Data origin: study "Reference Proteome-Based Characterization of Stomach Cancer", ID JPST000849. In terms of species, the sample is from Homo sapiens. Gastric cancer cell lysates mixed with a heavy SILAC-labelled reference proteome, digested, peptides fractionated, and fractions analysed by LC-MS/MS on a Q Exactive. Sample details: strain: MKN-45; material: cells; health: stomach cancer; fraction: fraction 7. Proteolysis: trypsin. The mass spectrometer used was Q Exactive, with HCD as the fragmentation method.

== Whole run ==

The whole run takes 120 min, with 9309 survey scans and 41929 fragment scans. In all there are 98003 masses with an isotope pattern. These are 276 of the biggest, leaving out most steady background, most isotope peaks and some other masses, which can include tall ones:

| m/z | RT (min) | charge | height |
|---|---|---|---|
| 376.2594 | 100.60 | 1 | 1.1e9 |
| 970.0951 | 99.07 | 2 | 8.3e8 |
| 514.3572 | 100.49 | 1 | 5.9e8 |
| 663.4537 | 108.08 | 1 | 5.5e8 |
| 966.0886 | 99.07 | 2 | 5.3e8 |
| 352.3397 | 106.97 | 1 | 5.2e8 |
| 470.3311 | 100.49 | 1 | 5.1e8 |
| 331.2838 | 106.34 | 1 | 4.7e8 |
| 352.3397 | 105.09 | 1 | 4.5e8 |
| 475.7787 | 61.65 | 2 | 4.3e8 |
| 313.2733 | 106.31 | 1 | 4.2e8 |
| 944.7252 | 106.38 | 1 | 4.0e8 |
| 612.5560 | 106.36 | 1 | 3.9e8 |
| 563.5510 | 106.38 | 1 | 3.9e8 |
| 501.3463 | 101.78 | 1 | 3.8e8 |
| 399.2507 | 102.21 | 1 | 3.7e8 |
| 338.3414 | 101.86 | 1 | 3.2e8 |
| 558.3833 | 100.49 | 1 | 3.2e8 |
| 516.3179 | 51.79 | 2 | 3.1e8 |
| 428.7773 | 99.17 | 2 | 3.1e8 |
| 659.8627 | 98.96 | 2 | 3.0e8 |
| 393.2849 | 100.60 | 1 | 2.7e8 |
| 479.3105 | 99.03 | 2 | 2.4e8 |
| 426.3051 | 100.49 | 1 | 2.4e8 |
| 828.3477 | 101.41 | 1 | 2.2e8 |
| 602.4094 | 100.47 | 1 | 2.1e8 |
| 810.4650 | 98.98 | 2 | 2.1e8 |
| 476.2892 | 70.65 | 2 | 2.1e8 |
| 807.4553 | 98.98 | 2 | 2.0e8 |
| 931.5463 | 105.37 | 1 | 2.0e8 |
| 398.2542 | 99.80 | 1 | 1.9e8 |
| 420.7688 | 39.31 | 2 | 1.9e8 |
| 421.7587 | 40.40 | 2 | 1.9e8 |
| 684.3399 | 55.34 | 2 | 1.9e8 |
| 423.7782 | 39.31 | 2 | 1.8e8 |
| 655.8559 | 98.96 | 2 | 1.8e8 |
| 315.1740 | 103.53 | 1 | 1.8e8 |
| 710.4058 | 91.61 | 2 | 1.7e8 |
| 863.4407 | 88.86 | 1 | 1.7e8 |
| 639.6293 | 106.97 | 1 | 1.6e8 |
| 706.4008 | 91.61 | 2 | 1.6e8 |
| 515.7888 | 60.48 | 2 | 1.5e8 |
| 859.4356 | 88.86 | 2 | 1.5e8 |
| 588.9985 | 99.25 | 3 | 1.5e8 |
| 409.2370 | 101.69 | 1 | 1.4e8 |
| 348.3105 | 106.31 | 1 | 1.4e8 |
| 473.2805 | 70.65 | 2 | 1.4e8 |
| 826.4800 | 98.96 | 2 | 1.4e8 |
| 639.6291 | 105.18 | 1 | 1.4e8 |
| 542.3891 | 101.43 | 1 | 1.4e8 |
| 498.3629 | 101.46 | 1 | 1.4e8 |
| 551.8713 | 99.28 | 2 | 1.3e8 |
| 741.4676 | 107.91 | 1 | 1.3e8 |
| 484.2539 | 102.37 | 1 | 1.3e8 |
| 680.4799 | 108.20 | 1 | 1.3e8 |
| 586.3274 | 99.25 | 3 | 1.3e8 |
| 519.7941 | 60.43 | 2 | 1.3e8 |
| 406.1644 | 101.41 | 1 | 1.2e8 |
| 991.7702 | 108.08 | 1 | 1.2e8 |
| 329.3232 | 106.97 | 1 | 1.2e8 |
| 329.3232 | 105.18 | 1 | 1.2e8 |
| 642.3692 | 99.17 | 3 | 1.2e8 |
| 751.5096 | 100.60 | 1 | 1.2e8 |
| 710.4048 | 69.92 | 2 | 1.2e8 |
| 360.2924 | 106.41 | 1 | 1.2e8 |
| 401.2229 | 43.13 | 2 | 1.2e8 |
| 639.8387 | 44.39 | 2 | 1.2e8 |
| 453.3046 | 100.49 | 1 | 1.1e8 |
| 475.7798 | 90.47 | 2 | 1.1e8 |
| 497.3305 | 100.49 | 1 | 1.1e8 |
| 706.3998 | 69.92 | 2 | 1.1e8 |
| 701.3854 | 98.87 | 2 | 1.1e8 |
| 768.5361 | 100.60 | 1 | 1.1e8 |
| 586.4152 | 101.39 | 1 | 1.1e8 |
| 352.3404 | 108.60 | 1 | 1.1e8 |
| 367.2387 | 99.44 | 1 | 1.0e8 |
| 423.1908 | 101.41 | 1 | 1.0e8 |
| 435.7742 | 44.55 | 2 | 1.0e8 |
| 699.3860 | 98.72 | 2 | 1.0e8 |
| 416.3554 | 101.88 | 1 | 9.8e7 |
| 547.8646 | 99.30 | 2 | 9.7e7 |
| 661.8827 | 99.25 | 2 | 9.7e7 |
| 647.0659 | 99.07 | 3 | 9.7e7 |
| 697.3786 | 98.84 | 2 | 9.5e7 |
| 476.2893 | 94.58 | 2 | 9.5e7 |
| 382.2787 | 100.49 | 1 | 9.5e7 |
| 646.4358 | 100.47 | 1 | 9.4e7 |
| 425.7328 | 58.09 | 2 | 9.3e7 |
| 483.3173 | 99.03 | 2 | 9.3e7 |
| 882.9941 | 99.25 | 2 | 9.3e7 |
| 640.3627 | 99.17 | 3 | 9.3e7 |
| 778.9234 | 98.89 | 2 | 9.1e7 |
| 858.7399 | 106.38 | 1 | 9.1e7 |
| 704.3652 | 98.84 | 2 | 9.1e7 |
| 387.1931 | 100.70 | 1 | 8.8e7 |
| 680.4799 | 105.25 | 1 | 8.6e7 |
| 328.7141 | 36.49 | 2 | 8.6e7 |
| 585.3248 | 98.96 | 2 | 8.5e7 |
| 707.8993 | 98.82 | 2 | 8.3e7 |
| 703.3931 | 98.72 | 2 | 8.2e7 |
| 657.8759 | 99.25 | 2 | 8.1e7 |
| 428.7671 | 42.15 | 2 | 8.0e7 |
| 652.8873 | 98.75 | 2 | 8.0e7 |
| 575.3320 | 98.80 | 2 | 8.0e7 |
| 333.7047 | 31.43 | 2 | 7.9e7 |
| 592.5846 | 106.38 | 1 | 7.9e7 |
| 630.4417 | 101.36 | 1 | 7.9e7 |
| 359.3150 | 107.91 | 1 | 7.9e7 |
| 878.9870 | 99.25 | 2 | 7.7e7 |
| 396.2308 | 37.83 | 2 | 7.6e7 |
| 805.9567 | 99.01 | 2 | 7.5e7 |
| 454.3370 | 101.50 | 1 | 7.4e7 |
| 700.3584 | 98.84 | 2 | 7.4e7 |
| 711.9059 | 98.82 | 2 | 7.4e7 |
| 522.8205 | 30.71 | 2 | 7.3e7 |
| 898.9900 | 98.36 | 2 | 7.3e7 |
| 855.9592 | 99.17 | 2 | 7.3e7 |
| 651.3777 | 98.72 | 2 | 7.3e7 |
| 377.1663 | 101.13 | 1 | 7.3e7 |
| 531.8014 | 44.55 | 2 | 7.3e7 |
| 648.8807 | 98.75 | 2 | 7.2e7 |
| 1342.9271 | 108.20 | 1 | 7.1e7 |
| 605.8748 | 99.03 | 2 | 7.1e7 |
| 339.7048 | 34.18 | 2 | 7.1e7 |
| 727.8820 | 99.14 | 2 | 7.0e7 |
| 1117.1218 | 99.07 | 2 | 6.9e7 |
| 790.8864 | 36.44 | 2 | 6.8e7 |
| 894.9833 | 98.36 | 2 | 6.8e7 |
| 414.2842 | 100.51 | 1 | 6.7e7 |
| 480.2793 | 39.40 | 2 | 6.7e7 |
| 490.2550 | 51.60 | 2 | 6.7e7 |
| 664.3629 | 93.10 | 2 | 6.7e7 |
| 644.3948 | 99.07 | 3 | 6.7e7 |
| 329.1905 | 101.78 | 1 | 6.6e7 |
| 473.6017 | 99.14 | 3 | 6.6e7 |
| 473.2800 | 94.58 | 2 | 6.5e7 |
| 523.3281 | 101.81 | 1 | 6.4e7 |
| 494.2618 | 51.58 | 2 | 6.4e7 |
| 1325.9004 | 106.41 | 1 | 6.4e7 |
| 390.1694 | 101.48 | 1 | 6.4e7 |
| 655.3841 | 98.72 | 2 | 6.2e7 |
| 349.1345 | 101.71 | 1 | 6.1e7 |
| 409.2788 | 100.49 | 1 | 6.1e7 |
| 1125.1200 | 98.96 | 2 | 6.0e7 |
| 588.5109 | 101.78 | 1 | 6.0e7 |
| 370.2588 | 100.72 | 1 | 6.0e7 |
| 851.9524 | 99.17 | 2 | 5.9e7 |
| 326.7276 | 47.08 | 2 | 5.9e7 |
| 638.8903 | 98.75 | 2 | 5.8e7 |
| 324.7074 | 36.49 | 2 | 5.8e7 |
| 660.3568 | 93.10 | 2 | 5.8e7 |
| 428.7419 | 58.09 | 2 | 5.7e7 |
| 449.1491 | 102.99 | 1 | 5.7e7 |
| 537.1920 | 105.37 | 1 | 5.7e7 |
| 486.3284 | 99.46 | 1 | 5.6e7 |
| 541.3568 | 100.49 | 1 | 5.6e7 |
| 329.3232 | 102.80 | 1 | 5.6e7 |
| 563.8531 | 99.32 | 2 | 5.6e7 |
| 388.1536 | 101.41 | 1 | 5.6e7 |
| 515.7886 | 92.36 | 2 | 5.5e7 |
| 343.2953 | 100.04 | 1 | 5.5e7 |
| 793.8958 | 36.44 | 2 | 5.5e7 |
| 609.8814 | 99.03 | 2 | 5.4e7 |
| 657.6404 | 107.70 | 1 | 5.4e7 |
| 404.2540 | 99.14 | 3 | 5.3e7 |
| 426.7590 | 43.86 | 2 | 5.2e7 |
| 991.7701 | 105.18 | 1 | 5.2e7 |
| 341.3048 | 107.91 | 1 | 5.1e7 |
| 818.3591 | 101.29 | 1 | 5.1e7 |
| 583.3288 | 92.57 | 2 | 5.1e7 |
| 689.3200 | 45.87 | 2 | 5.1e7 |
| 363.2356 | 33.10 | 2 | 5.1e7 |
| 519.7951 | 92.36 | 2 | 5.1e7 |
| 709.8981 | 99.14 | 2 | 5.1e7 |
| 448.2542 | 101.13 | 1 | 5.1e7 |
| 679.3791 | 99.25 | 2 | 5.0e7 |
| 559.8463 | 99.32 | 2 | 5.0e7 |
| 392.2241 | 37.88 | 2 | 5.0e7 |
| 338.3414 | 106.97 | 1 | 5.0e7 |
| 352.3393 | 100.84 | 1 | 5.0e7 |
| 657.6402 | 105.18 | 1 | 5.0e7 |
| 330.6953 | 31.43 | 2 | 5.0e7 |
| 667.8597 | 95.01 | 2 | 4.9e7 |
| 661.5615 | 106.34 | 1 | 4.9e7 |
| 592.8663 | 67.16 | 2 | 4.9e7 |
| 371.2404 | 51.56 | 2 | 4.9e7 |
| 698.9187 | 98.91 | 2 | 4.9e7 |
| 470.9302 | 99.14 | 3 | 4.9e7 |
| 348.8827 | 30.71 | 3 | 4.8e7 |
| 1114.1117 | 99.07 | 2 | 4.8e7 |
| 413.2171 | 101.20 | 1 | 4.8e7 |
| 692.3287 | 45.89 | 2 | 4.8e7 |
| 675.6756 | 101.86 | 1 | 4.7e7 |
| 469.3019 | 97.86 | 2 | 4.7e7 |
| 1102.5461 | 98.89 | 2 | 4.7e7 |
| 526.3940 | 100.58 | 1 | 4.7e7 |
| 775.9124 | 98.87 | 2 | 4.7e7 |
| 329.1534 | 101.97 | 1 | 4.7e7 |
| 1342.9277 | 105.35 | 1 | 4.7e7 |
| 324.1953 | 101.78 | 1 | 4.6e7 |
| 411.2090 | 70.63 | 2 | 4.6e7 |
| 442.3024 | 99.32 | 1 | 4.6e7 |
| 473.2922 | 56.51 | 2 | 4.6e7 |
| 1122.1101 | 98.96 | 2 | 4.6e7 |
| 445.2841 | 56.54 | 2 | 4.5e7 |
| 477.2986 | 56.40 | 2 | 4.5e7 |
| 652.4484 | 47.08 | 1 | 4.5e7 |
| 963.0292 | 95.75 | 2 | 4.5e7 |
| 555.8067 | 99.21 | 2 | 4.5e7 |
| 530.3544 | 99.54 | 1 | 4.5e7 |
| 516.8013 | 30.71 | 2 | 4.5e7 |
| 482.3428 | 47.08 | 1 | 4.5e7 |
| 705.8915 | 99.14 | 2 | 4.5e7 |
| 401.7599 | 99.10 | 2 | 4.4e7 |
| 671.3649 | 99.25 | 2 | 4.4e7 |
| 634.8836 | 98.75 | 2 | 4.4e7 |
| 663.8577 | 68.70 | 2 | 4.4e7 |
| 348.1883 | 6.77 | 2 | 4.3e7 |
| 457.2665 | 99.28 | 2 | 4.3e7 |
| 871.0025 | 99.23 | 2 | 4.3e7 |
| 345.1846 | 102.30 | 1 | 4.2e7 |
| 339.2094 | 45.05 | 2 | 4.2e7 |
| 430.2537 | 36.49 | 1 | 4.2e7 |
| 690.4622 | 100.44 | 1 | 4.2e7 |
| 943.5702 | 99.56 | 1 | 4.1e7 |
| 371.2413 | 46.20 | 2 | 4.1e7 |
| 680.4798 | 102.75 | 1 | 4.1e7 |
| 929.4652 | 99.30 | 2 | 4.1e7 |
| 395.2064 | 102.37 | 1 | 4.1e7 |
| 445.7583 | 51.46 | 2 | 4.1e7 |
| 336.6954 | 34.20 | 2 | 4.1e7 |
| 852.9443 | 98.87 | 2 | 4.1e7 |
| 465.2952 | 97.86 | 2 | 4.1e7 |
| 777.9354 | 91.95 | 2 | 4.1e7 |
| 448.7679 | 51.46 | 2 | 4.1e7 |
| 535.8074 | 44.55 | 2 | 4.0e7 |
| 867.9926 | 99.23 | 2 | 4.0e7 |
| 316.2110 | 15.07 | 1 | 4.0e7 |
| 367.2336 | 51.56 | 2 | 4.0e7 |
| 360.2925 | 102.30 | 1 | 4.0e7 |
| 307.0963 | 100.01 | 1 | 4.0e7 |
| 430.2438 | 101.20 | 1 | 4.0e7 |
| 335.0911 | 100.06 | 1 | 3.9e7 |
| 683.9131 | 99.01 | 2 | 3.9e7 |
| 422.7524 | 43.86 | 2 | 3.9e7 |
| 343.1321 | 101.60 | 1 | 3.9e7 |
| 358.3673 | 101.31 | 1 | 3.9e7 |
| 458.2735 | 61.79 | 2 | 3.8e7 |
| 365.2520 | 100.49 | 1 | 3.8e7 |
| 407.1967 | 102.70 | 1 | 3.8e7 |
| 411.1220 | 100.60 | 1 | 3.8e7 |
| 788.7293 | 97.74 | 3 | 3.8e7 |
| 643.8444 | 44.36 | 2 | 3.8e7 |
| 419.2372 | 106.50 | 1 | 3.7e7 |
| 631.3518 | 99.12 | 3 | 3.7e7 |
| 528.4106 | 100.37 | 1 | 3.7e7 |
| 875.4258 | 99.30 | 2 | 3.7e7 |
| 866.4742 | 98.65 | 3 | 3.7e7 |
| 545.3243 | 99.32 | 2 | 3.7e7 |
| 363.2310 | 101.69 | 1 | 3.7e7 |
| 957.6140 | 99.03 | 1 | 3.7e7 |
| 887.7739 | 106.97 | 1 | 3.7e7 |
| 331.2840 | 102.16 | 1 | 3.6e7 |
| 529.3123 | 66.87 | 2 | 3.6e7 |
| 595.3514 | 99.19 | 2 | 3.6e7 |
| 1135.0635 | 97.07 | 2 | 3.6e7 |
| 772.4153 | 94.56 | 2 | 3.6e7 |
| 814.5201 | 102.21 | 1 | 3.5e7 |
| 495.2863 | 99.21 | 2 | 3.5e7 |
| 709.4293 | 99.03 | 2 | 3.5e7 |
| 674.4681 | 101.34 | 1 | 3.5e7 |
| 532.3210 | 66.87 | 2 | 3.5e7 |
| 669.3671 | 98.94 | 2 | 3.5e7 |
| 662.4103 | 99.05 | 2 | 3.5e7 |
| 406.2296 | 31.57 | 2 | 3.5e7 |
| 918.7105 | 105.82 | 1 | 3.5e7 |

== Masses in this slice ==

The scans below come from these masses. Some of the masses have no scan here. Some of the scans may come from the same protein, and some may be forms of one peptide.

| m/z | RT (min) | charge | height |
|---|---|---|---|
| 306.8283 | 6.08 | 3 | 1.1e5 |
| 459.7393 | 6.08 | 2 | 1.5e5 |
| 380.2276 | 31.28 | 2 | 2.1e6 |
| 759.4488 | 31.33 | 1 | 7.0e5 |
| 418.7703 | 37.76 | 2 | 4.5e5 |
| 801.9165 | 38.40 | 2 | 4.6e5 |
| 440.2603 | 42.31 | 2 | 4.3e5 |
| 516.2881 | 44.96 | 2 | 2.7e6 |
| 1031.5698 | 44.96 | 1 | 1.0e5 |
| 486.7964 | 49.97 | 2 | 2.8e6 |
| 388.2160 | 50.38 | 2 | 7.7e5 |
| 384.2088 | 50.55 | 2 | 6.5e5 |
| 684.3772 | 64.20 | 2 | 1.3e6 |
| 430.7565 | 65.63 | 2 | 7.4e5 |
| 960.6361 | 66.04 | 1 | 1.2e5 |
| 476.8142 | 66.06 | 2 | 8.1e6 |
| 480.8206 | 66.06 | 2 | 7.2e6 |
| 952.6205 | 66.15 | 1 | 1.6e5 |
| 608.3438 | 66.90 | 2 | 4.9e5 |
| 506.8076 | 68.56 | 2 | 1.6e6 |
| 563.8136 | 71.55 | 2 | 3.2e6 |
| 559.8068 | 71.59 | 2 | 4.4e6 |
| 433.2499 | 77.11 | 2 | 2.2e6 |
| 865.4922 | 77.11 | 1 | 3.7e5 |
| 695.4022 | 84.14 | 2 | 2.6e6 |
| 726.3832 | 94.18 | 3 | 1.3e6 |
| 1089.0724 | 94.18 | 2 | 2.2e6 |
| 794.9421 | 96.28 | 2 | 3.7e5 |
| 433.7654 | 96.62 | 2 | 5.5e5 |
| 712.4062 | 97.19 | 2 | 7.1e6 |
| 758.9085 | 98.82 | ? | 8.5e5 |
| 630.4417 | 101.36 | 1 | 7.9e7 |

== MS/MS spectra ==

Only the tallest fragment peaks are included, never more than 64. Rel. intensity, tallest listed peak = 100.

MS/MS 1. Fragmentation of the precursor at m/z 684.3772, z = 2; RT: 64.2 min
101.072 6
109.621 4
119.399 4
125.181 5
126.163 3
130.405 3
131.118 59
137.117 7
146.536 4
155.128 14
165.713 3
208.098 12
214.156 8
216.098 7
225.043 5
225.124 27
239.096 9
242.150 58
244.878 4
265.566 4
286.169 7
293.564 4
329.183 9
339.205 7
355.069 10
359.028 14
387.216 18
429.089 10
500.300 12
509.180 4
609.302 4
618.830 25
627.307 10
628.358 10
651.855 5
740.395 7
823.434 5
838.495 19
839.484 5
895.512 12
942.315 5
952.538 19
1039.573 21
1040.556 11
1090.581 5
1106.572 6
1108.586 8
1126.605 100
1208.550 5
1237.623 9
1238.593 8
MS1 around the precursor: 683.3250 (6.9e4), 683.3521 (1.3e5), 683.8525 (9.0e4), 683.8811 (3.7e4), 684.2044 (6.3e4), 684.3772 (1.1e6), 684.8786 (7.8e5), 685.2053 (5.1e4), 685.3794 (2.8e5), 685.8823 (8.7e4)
Assignment: IQSSGGPLQITMK[Label:13C(6)15N(2)]
Est. probability: 0.99
From: Phosphopantothenate--cysteine ligase (PPCS, Q9HAB8)
Peaks accounted for:
y1 155.128
y2 286.169
y3 387.216
y4 500.300
y5 628.358
y7 838.495
y8 895.512
y9 952.538
y10 1039.573
y11 1126.605
b2 242.150
b3 329.183
b7 627.307
b8 740.395
y1-H2O 137.117
y11-H2O 1108.586
y12-H2O++ 618.830
b2-NH3 225.124
b7-H2O 609.302
a2 214.156
QS internal 216.098
PLQ internal 339.205
imm(Q) 101.072

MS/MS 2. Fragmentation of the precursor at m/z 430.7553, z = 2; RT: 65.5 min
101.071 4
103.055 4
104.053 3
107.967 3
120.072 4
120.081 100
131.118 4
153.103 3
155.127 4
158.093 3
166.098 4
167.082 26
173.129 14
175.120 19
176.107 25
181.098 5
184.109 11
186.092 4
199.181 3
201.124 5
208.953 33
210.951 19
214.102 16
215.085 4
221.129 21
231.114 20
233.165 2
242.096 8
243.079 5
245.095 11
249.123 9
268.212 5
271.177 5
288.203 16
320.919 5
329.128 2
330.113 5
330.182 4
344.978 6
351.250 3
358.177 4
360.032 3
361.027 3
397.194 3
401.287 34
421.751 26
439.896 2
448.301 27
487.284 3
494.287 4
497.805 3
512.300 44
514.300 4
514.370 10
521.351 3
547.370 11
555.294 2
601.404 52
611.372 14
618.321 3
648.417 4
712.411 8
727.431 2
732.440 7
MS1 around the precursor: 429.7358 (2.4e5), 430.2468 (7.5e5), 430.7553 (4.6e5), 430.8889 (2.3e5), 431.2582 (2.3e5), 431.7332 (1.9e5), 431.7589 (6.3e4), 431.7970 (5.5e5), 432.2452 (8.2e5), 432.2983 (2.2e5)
Assignment: QMSLLLR
Est. probability: 0.99
From: ATP synthase F(1) complex subunit alpha, mitochondrial (ATP5F1A, P25705)
Peaks accounted for:
y1 175.120
y2 288.203
y3 401.287
y4 514.370
y5 601.404
y6 732.440
y1-NH3 158.093
y2-NH3 271.177
b2-H2O 242.096
b2-NH3 243.079
b3-H2O 329.128
b3-NH3 330.113
b5-H2O 555.294
a1 101.071
precursor-H2O++ 421.751
imm(M) 104.053

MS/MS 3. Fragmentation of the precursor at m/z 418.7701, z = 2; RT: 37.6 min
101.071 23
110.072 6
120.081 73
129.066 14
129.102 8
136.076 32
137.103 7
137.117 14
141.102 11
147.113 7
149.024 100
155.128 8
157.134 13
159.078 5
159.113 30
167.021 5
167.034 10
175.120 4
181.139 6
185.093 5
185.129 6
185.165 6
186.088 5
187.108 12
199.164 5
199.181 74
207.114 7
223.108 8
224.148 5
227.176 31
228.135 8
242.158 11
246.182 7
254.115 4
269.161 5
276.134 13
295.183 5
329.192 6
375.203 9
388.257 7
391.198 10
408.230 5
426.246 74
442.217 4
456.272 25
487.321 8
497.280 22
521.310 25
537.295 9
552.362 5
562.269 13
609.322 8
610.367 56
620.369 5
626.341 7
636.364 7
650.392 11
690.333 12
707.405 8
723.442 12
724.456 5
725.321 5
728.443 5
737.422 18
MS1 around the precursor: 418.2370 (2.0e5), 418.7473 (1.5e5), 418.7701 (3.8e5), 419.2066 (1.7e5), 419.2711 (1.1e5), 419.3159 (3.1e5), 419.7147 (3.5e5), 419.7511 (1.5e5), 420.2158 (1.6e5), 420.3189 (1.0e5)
Assignment: LLLAPSSK[Label:13C(6)15N(2)]
Est. probability: 0.99
From: Helicase MOV-10 (MOV10, Q9HCE1)
Peaks accounted for:
y1 155.128
y2 242.158
y3 329.192
y4 426.246
y5 497.280
y6 610.367
y7 723.442
b2 227.176
y1-H2O 137.117
y2-H2O 224.148
y4-H2O 408.230
a2 199.181

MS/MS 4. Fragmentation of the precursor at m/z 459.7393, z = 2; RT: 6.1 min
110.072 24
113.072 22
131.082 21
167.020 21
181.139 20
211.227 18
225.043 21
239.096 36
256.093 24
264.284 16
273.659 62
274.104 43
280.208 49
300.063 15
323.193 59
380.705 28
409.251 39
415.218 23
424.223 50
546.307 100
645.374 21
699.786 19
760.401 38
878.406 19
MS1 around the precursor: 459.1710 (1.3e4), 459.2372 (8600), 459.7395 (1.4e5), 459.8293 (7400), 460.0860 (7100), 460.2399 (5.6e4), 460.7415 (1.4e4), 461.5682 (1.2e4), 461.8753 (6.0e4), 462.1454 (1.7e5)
Assignment: ASDVHEVR[Label:13C(6)]
Est. probability: 0.99
From: Pyruvate kinase PKM (PKM, P14618)
Peaks accounted for:
y1 181.139
y2 280.208
y3 409.251
y4 546.307
y4++ 273.659
y5 645.374
y5++ 323.193
y6 760.401
y6++ 380.705
y7++ 424.223
b3 274.104
y7-H2O++ 415.218
b3-H2O 256.093
a2 131.082
imm(H) 110.072

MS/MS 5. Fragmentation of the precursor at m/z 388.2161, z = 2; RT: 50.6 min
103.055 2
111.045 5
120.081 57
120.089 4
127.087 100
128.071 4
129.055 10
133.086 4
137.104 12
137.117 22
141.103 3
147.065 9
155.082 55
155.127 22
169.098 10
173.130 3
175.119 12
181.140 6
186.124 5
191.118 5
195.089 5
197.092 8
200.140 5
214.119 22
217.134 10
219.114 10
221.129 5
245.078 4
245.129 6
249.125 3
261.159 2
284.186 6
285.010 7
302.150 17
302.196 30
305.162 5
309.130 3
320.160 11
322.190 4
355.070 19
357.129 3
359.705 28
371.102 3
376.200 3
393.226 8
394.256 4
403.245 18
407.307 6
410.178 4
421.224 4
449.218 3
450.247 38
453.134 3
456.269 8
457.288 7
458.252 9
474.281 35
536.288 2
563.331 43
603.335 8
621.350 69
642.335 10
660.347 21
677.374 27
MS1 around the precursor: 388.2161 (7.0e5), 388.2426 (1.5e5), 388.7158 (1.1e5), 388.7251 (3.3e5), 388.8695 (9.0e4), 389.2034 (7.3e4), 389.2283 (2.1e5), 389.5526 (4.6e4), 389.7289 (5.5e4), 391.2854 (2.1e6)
Assignment: GPFATFK[Label:13C(6)15N(2)]
Est. probability: 0.99
From: WD repeat-containing protein 82 (WDR82, Q6UXN9)
Peaks accounted for:
y1 155.127
y2 302.196
y3 403.245
y4 474.281
y5 621.350
y6++ 359.705
b2 155.082
b3 302.150
y1-H2O 137.117
y2-H2O 284.186
y4-H2O 456.269
y5-H2O 603.335
a2 127.087
FA-CO internal 191.118
PF-CO internal 217.134
FA internal 219.114
TF-CO internal 221.129
PF internal 245.129
TF internal 249.125
FAT internal 320.160
imm(F) 120.081

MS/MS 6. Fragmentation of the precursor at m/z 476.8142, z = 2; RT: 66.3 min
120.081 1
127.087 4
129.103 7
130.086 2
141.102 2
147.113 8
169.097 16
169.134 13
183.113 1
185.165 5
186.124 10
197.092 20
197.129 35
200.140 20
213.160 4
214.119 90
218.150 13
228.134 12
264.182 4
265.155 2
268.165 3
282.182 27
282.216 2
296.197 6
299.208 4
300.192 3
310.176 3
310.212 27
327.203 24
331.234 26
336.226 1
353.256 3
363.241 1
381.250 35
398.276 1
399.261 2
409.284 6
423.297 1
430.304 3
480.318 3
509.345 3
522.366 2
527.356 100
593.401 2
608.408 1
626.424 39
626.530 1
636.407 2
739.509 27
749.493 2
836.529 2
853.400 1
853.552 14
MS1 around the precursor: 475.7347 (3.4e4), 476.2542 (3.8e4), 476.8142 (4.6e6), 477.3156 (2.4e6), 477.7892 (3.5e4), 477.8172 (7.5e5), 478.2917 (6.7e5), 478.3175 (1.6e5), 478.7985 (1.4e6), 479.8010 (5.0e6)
Assignment: VNIVPVIAK
Est. probability: 0.99
From: Septin-9 (SEPTIN9, Q9UHD8) (or a close relative)
Peaks accounted for:
y1 147.113
y2 218.150
y3 331.234
y4 430.304
y5 527.356
y5++ 264.182
y6 626.424
y7 739.509
y8 853.552
b2 214.119
b3 327.203
y1-H2O 129.103
y1-NH3 130.086
y2-H2O 200.140
y8-NH3 836.529
b2-NH3 197.092
b3-NH3 310.176
a2 186.124
a3 299.208
VP-CO internal 169.134
IV-CO internal 185.165
VP internal 197.129
IV internal 213.160
NI internal 228.134
VPV internal 296.197
IVP internal 310.212
PVIA internal 381.250
IVPV internal 409.284

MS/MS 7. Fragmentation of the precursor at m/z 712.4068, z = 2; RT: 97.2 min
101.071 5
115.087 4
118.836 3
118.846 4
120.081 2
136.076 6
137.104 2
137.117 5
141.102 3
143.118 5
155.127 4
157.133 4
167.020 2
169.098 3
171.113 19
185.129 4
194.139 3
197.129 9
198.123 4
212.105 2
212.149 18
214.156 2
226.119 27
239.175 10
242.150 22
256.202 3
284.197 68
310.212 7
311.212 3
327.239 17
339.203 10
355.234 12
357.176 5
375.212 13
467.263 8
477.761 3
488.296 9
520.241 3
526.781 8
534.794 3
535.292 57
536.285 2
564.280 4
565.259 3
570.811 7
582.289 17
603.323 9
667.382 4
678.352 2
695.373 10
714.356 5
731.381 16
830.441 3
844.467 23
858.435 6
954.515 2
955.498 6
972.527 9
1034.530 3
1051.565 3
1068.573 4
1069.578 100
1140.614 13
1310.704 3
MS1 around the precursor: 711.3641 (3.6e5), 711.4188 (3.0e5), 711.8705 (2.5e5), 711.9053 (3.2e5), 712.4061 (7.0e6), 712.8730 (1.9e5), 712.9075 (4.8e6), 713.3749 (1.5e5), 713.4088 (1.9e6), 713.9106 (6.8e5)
Assignment: LGLAPQIQDLYGK[Label:13C(6)15N(2)]
Est. probability: 0.99
From: Ras GTPase-activating-like protein IQGAP1 (IQGAP1, P46940)
Peaks accounted for:
y1 155.127
y2 212.149
y3 375.212
y4 488.296
y5 603.323
y6 731.381
y7 844.467
y8 972.527
y9 1069.578
y9++ 535.292
y10 1140.614
y10++ 570.811
b2 171.113
b3 284.197
b4 355.234
y1-H2O 137.117
y2-H2O 194.139
y6-NH3 714.356
y8-H2O 954.515
y8-NH3 955.498
y8-H2O++ 477.761
y9-H2O 1051.565
y9-NH3++ 526.781
a2 143.118
a3 256.202
a4 327.239
AP-CO internal 141.102
LA-CO internal 157.133
AP internal 169.098
LA internal 185.129
PQ-CO internal 198.123
QI-CO internal 214.156
PQ internal 226.119
QI internal 242.150
PQI internal 339.203
IQD internal 357.176
PQIQ internal 467.263
QDLY internal 520.241
PQIQD internal 582.289
PQIQDL internal 695.373
imm(Q) 101.071
imm(Y) 136.076

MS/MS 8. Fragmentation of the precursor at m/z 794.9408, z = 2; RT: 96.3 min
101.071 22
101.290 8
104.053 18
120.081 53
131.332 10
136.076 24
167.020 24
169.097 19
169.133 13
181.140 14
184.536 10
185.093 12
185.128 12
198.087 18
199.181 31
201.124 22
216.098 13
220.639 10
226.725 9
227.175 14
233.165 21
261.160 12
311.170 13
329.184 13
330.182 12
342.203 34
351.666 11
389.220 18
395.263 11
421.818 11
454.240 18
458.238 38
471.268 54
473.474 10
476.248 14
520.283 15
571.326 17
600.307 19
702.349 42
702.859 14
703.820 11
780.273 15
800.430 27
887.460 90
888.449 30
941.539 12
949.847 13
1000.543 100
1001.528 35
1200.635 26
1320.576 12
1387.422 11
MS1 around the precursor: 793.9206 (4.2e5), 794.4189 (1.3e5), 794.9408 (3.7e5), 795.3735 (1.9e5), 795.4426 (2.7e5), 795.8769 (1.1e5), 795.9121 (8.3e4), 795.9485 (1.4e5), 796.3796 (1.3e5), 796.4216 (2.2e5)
Assignment: FIQSIISTVEPAQR
Est. probability: 0.99
From: Phosphoglucomutase-1 (PGM1, P36871)
Peaks accounted for:
y4 471.268
y5 600.307
y7 800.430
y8 887.460
y9 1000.543
b2 261.160
b3 389.220
b4 476.248
y4-NH3 454.240
b4-H2O 458.238
b5-H2O 571.326
a2 233.165
PA internal 169.097
QS-H2O internal 198.087
II-CO internal 199.181
SI internal 201.124
QS internal 216.098
II internal 227.175
IQS-H2O internal 311.170
IQS internal 329.184
imm(Q) 101.071
imm(F) 120.081

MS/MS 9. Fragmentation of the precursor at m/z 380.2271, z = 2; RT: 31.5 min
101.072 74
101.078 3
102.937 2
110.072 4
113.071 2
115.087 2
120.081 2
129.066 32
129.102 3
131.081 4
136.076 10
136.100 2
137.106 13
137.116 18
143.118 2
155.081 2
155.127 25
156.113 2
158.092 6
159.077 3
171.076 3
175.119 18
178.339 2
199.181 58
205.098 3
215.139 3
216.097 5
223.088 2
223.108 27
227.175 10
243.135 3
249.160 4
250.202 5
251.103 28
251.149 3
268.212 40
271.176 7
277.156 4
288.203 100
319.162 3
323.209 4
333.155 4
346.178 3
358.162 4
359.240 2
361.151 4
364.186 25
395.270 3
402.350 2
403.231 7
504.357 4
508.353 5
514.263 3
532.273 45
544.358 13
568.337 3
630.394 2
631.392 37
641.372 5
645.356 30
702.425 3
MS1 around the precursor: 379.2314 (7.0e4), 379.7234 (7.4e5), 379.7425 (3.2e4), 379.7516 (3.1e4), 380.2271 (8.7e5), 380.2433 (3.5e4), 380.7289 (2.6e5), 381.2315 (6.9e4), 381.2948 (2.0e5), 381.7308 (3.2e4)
Assignment: GASYILK[Label:13C(6)15N(2)]
Est. probability: 0.99
From: Leukocyte elastase inhibitor (SERPINB1, P30740)
Peaks accounted for:
y1 155.127
y2 268.212
y4 544.358
y5 631.392
y6 702.425
b2 129.066
b3 216.097
y1-H2O 137.116
y2-H2O 250.202
b4-H2O 361.151
a2 101.072
SYI-H2O internal 346.178
SYI internal 364.186
imm(Y) 136.076

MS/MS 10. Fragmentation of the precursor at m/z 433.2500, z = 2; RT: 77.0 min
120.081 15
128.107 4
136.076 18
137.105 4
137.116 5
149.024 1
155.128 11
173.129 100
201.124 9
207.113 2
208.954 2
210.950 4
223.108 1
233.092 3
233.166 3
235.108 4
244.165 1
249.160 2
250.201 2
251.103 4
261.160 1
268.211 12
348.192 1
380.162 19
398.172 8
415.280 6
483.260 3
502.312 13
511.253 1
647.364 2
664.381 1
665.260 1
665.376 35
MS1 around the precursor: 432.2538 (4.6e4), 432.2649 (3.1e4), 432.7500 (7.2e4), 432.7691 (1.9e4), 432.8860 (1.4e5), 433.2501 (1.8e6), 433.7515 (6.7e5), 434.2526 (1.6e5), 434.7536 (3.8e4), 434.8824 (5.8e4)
Assignment: SLYSFIK[Label:13C(6)15N(2)]
Est. probability: 0.99
From: Annexin A4 (ANXA4, P09525)
Peaks accounted for:
y1 155.128
y2 268.211
y3 415.280
y4 502.312
y5 665.376
b2 201.124
y1-H2O 137.116
y2-H2O 250.201
y5-H2O 647.364
a2 173.129
SF-CO internal 207.113
YS-CO internal 223.108
YS-H2O internal 233.092
FI-CO internal 233.166
SF internal 235.108
YS internal 251.103
FI internal 261.160
SFI internal 348.192
YSF-H2O internal 380.162
YSF internal 398.172
LYSF internal 511.253
imm(F) 120.081
imm(Y) 136.076

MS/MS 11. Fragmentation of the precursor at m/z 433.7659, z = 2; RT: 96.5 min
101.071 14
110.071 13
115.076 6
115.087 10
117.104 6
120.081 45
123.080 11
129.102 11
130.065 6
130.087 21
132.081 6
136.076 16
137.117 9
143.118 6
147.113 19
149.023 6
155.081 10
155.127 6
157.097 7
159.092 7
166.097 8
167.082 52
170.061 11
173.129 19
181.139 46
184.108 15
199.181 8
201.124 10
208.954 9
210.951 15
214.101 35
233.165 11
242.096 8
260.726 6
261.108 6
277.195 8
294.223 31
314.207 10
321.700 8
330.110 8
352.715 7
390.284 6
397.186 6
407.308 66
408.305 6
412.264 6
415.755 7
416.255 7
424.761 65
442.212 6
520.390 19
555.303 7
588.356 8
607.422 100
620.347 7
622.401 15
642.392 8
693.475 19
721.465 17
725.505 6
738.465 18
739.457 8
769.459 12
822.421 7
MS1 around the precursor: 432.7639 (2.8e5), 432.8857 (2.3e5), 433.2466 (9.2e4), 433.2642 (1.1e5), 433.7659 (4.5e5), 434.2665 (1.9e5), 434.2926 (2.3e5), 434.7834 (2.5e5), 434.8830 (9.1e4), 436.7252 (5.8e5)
Relative to scan 2, this peptide measures about 6.02 Da heavier. Moved by the same mass: that scan's y1 to 181.139, y2 to 294.223, y3 to 407.308, y4 to 520.390, y5 to 607.422.
Assignment: QMSLLLR[Label:13C(6)]
Est. probability: 0.99
From: ATP synthase F(1) complex subunit alpha, mitochondrial (ATP5F1A, P25705)
Peaks accounted for:
y1 181.139
y2 294.223
y3 407.308
y4 520.390
y5 607.422
y6 738.465
y2-NH3 277.195
y3-NH3 390.284
b2-H2O 242.096
b3-NH3 330.110
b4-H2O 442.212
a1 101.071
precursor-H2O++ 424.761
SL-CO internal 173.129
SL internal 201.124
SLL internal 314.207

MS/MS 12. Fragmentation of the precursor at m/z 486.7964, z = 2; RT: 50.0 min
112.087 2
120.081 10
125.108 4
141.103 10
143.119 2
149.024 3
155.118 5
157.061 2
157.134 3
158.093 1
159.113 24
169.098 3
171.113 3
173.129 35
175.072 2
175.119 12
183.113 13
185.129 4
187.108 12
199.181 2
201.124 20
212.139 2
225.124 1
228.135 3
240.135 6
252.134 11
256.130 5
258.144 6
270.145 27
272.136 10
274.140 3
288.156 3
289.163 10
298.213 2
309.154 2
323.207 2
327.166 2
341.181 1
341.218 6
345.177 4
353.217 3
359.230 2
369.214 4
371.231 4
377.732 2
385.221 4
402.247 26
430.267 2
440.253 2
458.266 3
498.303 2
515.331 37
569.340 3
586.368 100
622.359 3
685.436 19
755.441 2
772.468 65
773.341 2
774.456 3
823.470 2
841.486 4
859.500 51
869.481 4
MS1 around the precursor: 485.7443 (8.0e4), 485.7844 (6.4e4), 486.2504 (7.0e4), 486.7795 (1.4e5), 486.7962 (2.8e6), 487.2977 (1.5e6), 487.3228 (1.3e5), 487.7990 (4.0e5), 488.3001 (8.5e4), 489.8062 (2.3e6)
Assignment: LSSVALINR
Est. probability: 0.99
From: Ras GTPase-activating-like protein IQGAP1 (IQGAP1, P46940)
Peaks accounted for:
y1 175.119
y2 289.163
y3 402.247
y4 515.331
y5 586.368
y6 685.436
y7 772.468
y8 859.500
b2 201.124
b3 288.156
b5 458.266
y1-NH3 158.093
y2-NH3 272.136
y3-NH3 385.221
y4-NH3 498.303
y5-NH3 569.340
y7-NH3 755.441
y7-H2O++ 377.732
y8-H2O 841.486
b2-H2O 183.113
b3-H2O 270.145
b4-H2O 369.214
b5-H2O 440.253
a2 173.129
a5 430.267
VA-CO internal 143.119
SS-H2O internal 157.061
AL-CO internal 157.134
SV-CO internal 159.113
SV-H2O internal 169.098
VA internal 171.113
SS internal 175.072
AL internal 185.129
SV internal 187.108
IN internal 228.135
SVA-H2O internal 240.135
SSV-H2O internal 256.130
SVA internal 258.144
SSV internal 274.140
ALI internal 298.213
LIN internal 341.218
SSVA internal 345.177
SVAL internal 371.231
imm(R-NH3) 112.087

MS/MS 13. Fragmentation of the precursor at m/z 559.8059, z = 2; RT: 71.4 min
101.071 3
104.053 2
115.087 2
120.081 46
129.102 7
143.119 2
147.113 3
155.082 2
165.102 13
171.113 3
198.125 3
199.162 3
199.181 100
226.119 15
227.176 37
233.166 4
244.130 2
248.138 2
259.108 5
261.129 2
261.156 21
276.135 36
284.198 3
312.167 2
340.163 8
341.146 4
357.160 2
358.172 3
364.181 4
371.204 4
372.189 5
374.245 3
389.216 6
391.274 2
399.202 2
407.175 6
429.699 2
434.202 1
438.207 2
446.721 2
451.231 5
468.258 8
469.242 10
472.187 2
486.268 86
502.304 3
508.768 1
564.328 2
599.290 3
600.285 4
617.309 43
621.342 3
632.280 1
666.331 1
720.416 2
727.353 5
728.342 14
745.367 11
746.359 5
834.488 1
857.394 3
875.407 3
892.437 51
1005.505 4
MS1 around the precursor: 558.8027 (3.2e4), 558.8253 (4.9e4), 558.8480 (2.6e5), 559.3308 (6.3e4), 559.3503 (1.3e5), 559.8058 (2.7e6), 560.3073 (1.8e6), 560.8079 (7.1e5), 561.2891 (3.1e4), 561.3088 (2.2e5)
Assignment: LIFQMPQNK
Est. probability: 0.99
From: Ras GTPase-activating-like protein IQGAP1 (IQGAP1, P46940) (or a close relative)
Peaks accounted for:
y1 147.113
y2 261.156
y3 389.216
y4 486.268
y5 617.309
y6 745.367
y7 892.437
y7++ 446.721
b2 227.176
b3 374.245
b4 502.304
y1-H2O 129.102
y2-NH3 244.130
y3-H2O 371.204
y3-NH3 372.189
y4-H2O 468.258
y4-NH3 469.242
y5-NH3 600.285
y6-NH3 728.342
y7-NH3 875.407
y7-NH3++ 438.207
a2 199.181
PQ-CO internal 198.125
PQ internal 226.119
FQ-CO internal 248.138
FQ internal 276.135
PQN internal 340.163
QMP internal 357.160
FQM internal 407.175
imm(Q) 101.071
imm(M) 104.053
imm(F) 120.081

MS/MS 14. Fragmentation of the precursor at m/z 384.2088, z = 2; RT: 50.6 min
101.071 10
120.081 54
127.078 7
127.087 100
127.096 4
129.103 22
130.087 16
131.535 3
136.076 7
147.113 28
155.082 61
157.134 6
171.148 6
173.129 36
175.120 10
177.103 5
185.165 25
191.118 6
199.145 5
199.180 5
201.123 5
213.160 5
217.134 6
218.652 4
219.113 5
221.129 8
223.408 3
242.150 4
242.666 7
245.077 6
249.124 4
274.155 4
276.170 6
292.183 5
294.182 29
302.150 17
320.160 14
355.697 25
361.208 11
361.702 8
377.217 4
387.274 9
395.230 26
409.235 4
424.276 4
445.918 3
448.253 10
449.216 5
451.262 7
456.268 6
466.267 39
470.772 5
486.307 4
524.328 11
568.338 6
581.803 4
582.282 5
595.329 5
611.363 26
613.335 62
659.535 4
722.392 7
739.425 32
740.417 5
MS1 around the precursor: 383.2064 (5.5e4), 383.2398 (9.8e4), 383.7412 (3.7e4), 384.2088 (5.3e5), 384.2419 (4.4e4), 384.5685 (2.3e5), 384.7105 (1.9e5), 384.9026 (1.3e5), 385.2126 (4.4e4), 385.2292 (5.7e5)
Relative to scan 5, the neutral mass is about 8.01 Da lighter. The peaks in common include scan 5's b2 and b3. Shifted by that mass: scan 5's y1 to 147.113, y2 to 294.182, y3 to 395.230, y4 to 466.267, y5 to 613.335.
Assignment: GPFATFK
Est. probability: 0.99
From: WD repeat-containing protein 82 (WDR82, Q6UXN9)
Peaks accounted for:
y1 147.113
y2 294.182
y3 395.230
y4 466.267
y5 613.335
y6++ 355.697
b2 155.082
b3 302.150
y1-H2O 129.103
y1-NH3 130.087
y2-H2O 276.170
y3-H2O 377.217
y4-H2O 448.253
y5-H2O 595.329
a2 127.087
a3 274.155
FA-CO internal 191.118
FA internal 219.113
TF-CO internal 221.129
TF internal 249.124
FAT internal 320.160
imm(F) 120.081

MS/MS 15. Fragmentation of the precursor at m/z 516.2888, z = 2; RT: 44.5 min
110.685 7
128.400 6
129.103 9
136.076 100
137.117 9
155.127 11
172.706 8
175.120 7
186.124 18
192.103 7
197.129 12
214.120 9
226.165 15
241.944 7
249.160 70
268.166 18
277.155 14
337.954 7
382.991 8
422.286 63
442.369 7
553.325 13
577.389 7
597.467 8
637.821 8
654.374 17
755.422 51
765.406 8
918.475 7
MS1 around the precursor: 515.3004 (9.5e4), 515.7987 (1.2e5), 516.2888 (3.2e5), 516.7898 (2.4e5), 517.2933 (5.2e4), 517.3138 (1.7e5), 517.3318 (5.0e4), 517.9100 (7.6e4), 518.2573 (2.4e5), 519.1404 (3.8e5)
Assignment: LYTTMPVAK[Label:13C(6)15N(2)]
Est. probability: 0.99
From: Eukaryotic translation initiation factor 3 subunit L (EIF3L, Q9Y262)
Peaks accounted for:
y1 155.127
y2 226.165
y4 422.286
y5 553.325
y6 654.374
y7 755.422
b2 277.155
y1-H2O 137.117
a2 249.160
PV internal 197.129
PVA internal 268.166
imm(Y) 136.076

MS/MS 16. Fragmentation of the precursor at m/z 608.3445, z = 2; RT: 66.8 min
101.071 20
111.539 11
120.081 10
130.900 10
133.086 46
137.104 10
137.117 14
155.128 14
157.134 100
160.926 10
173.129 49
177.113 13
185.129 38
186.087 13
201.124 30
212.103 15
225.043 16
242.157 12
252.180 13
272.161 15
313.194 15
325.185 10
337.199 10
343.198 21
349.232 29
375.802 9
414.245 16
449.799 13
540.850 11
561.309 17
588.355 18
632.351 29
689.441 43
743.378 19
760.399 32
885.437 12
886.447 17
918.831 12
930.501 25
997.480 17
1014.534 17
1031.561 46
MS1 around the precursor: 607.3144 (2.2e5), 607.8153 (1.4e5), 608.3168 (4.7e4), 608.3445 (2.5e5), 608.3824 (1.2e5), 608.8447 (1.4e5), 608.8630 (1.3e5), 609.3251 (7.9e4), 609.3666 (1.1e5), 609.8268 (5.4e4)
Assignment: AITGIQAFTASK[Label:13C(6)15N(2)]
Est. probability: 0.99
From: Glutaryl-CoA dehydrogenase, mitochondrial (GCDH, Q92947)
Peaks accounted for:
y1 155.128
y2 242.157
y3 313.194
y4 414.245
y5 561.309
y6 632.351
y7 760.399
y9 930.501
y10 1031.561
b2 185.129
b4 343.198
y1-H2O 137.117
y7-NH3 743.378
y10-NH3 1014.534
b4-H2O 325.185
a2 157.134
ITG internal 272.161
imm(Q) 101.071
imm(F) 120.081

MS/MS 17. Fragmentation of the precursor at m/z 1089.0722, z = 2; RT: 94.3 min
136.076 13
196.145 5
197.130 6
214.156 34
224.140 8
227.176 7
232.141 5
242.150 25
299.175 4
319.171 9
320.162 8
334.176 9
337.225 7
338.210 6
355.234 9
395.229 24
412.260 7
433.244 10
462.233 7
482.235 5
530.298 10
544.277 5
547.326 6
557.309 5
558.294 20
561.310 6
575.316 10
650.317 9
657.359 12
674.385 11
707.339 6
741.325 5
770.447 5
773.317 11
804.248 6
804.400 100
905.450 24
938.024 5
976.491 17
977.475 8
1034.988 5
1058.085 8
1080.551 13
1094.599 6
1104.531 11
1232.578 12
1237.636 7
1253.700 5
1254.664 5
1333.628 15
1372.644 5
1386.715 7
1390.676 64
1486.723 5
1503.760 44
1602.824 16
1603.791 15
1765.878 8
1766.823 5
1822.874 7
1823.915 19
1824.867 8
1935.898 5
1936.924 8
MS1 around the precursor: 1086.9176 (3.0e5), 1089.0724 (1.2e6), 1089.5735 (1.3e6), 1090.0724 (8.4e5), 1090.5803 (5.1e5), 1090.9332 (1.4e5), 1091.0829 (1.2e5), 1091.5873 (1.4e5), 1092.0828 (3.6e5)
Assignment: QIIGYVIGTQQATPGPAYSGR
Est. probability: 0.99
From: Cell adhesion molecule CEACAM5 (CEACAM5, P06731)
Peaks accounted for:
y2 232.141
y3 319.171
y4 482.235
y6 650.317
y7 707.339
y8 804.400
y9 905.450
y10 976.491
y11 1104.531
y12 1232.578
y13 1333.628
y14 1390.676
y15 1503.760
y16 1602.824
y17 1765.878
y18 1822.874
b2 242.150
b3 355.234
b4 412.260
b5 575.316
b6 674.385
y14-H2O 1372.644
y15-NH3 1486.723
b2-H2O 224.140
b3-H2O 337.225
b3-NH3 338.210
b4-NH3 395.229
b5-H2O 557.309
b5-NH3 558.294
b6-NH3 657.359
b7-NH3 770.447
b12-H2O 1254.664
a2 214.156
a5 547.326
precursor-NH3++ 1080.551
II internal 227.176
GYV internal 320.162
IGY internal 334.176
IGYV internal 433.244
imm(Y) 136.076

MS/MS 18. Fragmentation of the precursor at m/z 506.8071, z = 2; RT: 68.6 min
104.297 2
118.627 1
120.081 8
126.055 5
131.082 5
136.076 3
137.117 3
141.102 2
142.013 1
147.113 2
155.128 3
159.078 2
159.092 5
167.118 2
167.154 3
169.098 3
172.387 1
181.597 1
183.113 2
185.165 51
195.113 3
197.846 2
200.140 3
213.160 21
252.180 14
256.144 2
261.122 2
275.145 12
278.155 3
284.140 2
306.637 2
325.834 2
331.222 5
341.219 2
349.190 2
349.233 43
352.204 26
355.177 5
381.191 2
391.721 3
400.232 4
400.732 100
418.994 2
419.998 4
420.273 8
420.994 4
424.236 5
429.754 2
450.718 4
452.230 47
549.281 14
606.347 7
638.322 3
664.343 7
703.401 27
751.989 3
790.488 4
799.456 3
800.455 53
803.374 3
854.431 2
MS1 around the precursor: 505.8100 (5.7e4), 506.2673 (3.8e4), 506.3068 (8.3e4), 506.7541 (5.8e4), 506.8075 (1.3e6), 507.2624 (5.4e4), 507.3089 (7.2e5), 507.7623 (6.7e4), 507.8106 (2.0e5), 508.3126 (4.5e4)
Assignment: IVPPWAPPK[Label:13C(6)15N(2)]
Est. probability: 0.99
From: Large ribosomal subunit protein mL45 (MRPL45, Q9BRJ2)
Peaks accounted for:
y1 155.128
y2 252.180
y3 349.233
y4 420.273
y5 606.347
y6 703.401
y6++ 352.204
y7 800.455
y7++ 400.732
b2 213.160
y1-H2O 137.117
y3-H2O 331.222
a2 185.165
AP-CO internal 141.102
PP-CO internal 167.118
AP internal 169.098
PP internal 195.113
PW-CO internal 256.144
PW internal 284.140
PWA internal 355.177
PPW internal 381.191
PPWA internal 452.230
PPWAP internal 549.281
imm(W) 159.092

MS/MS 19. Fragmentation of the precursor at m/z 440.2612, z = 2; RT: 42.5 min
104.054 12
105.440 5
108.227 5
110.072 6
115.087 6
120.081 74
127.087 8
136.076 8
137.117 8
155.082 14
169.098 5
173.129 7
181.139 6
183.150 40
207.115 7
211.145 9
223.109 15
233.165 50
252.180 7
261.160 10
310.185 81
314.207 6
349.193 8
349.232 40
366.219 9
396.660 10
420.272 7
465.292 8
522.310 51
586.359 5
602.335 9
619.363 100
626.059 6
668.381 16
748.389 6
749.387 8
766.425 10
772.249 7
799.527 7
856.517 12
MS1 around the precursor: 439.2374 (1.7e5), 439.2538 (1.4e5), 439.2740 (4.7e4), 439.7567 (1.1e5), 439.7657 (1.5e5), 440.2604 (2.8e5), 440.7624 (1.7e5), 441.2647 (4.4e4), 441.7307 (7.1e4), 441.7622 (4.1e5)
Assignment: IFPGVNAR[Label:13C(6)]
Est. probability: 0.99
From: Ubiquitin-like modifier-activating enzyme ATG7 (ATG7, O95352)
Peaks accounted for:
y1 181.139
y3 366.219
y4 465.292
y5 522.310
y6 619.363
y6++ 310.185
y7 766.425
b2 261.160
y3-NH3 349.193
y6-NH3 602.335
a2 233.165
PG-CO internal 127.087
PG internal 155.082
imm(F) 120.081

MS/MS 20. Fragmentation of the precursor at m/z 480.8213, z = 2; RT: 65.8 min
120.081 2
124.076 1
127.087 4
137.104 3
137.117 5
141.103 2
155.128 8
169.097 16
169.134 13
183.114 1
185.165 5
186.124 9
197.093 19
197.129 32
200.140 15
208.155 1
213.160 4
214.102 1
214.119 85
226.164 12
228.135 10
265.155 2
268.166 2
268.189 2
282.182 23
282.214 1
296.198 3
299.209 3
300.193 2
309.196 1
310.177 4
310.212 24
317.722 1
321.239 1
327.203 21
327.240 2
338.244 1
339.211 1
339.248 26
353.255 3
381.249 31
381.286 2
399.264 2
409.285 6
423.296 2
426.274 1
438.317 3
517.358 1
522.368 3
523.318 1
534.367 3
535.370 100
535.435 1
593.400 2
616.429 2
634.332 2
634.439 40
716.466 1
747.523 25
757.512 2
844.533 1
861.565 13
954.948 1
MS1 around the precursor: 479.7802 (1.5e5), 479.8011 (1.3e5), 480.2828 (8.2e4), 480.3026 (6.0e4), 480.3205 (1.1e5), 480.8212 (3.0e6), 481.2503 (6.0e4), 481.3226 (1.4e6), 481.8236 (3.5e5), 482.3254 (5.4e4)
Compared with scan 6, this peptide measures about 8.01 Da heavier. The peaks in common include that scan's b2 and b3. Shifted by that mass: that scan's y1 to 155.128, y2 to 226.164, y3 to 339.248, y4 to 438.317, y5 to 535.370.
Assignment: VNIVPVIAK[Label:13C(6)15N(2)]
Est. probability: 0.99
From: Septin-9 (SEPTIN9, Q9UHD8) (or a close relative)
Peaks accounted for:
y1 155.128
y2 226.164
y3 339.248
y4 438.317
y5 535.370
y5++ 268.189
y6 634.439
y6++ 317.722
y7 747.523
y8 861.565
b2 214.119
b3 327.203
b4 426.274
y1-H2O 137.117
y2-H2O 208.155
y3-H2O 321.239
y8-NH3 844.533
b2-NH3 197.093
b3-H2O 309.196
b3-NH3 310.177
a2 186.124
a3 299.209
VP-CO internal 169.134
IV-CO internal 185.165
VP internal 197.129
NI-CO internal 200.140
IV internal 213.160
NI internal 228.135
VPV internal 296.198
IVP internal 310.212
PVIA internal 381.249

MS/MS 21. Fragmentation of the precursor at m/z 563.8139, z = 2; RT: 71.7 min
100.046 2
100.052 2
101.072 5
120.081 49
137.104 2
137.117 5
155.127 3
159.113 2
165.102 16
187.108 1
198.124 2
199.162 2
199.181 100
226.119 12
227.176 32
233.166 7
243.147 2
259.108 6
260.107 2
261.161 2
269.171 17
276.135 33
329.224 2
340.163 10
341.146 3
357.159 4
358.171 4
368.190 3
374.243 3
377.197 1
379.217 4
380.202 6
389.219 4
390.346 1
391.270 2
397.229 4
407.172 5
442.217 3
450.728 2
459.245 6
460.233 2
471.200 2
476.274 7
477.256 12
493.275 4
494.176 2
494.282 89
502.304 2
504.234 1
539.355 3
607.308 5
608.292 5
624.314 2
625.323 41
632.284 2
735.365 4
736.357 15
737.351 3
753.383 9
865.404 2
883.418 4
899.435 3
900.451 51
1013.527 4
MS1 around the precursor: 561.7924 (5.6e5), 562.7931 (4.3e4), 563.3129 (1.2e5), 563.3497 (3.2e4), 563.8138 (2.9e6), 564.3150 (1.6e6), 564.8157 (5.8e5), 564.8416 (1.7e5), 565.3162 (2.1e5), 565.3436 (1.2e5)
Relative to scan 13, this peptide measures about 8.02 Da heavier. Shared peaks include that scan's b2, b3 and b4. Moved by the same mass: scan 13's y1 to 155.127, y2 to 269.171, y3 to 397.229, y4 to 494.282, y5 to 625.323.
Assignment: LIFQMPQNK[Label:13C(6)15N(2)]
Est. probability: 0.99
From: Ras GTPase-activating-like protein IQGAP1 (IQGAP1, P46940) (or a close relative)
Peaks accounted for:
y1 155.127
y2 269.171
y3 397.229
y4 494.282
y5 625.323
y6 753.383
y6++ 377.197
y7 900.451
y7++ 450.728
y8 1013.527
b2 227.176
b3 374.243
b4 502.304
y1-H2O 137.117
y3-H2O 379.217
y3-NH3 380.202
y4-H2O 476.274
y4-NH3 477.256
y5-NH3 608.292
y6-NH3 736.357
y7-NH3 883.418
y7-NH3++ 442.217
a2 199.181
PQ-CO internal 198.124
PQ internal 226.119
IF-CO internal 233.166
QM internal 260.107
IF internal 261.161
FQ internal 276.135
PQN internal 340.163
QMP internal 357.159
IFQ internal 389.219
FQM internal 407.172
MPQN internal 471.200
imm(Q) 101.072
imm(F) 120.081

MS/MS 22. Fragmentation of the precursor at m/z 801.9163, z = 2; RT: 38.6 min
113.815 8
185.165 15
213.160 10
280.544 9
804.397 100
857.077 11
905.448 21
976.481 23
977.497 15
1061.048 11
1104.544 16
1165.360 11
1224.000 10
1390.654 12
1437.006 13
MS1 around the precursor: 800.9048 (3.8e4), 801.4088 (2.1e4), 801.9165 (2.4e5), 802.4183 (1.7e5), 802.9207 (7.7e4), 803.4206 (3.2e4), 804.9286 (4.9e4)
Compared with scan 17, the neutral mass is about 574.31 Da lighter. Recurring here: scan 17's y8, y9, y10, y11 and y14.
Assignment: VIGTQQATPGPAYSGR
Est. probability: 0.90
From: Cell adhesion molecule CEACAM5 (CEACAM5, P06731) (or a close relative)
Peaks accounted for:
y8 804.397
y9 905.448
y10 976.481
y11 1104.544
y14 1390.654
b2 213.160
a2 185.165

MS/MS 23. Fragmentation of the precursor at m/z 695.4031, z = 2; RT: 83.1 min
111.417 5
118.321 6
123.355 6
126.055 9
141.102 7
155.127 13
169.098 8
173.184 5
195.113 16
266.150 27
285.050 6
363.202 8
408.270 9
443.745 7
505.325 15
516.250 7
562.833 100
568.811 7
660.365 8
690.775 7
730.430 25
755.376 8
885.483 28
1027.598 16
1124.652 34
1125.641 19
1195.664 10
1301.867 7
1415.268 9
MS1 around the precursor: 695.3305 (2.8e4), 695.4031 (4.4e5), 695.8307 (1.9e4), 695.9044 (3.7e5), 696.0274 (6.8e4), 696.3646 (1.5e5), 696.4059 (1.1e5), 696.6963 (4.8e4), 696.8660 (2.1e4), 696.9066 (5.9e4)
Assignment: no confident match

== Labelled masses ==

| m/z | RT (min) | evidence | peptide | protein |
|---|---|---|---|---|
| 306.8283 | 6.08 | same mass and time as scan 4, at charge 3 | ASDVHEVR[Label:13C(6)] | PKM |
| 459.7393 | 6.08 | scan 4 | ASDVHEVR[Label:13C(6)] | PKM |
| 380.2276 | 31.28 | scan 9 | GASYILK[Label:13C(6)15N(2)] | SERPINB1 |
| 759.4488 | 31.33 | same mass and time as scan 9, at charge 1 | GASYILK[Label:13C(6)15N(2)] | SERPINB1 |
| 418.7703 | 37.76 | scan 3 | LLLAPSSK[Label:13C(6)15N(2)] | MOV10 |
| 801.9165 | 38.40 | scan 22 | VIGTQQATPGPAYSGR | CEACAM5 (or a close relative) |
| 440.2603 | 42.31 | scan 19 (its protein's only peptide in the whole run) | IFPGVNAR[Label:13C(6)] | ATG7 (rests on one peptide) |
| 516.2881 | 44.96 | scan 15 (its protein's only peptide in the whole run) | LYTTMPVAK[Label:13C(6)15N(2)] | EIF3L (rests on one peptide) |
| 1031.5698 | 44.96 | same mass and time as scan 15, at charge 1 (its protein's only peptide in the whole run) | LYTTMPVAK[Label:13C(6)15N(2)] | EIF3L (rests on one peptide) |
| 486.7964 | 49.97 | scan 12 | LSSVALINR | IQGAP1 |
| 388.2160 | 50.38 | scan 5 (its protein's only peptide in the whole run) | GPFATFK[Label:13C(6)15N(2)] | WDR82 (rests on one peptide) |
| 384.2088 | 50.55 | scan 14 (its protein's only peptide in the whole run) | GPFATFK | WDR82 (rests on one peptide) |
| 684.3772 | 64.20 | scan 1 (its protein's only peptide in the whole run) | IQSSGGPLQITMK[Label:13C(6)15N(2)] | PPCS (rests on one peptide) |
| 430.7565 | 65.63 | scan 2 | QMSLLLR | ATP5F1A |
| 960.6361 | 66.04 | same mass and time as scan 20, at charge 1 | VNIVPVIAK[Label:13C(6)15N(2)] | SEPTIN9 (or a close relative) |
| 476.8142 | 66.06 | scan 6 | VNIVPVIAK | SEPTIN9 (or a close relative) |
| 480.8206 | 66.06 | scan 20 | VNIVPVIAK[Label:13C(6)15N(2)] | SEPTIN9 (or a close relative) |
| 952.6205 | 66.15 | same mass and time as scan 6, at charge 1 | VNIVPVIAK | SEPTIN9 (or a close relative) |
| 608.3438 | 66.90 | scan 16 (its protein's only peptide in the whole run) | AITGIQAFTASK[Label:13C(6)15N(2)] | GCDH (rests on one peptide) |
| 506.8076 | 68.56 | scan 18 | IVPPWAPPK[Label:13C(6)15N(2)] | MRPL45 |
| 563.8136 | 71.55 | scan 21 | LIFQMPQNK[Label:13C(6)15N(2)] | IQGAP1 (or a close relative) |
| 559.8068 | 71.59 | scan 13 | LIFQMPQNK | IQGAP1 (or a close relative) |
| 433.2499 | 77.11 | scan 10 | SLYSFIK[Label:13C(6)15N(2)] | ANXA4 |
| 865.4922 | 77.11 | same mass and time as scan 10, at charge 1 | SLYSFIK[Label:13C(6)15N(2)] | ANXA4 |
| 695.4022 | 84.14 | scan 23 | unassigned | - |
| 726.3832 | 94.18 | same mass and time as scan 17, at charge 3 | QIIGYVIGTQQATPGPAYSGR | CEACAM5 |
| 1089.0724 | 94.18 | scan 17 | QIIGYVIGTQQATPGPAYSGR | CEACAM5 |
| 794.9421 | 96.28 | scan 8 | FIQSIISTVEPAQR | PGM1 |
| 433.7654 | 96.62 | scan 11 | QMSLLLR[Label:13C(6)] | ATP5F1A |
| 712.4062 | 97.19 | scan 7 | LGLAPQIQDLYGK[Label:13C(6)15N(2)] | IQGAP1 |
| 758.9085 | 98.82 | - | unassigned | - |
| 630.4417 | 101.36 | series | likely an ethoxylated polymer, one of a series with steps of C2H4O | - |

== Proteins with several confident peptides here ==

- Scans 7, 12, 13 and 21: 3 peptides of Ras GTPase-activating-like protein IQGAP1 (IQGAP1, P46940). These scans cover residues 162-174, 457-465 and 989-997 of its 1657 residues. 1 of the peptides could also come from a close relative.
- Scans 17 and 22: 2 peptides of Cell adhesion molecule CEACAM5 (CEACAM5, P06731). These scans cover residues 78-98 of its 702 residues. 1 of the peptides could also come from a close relative.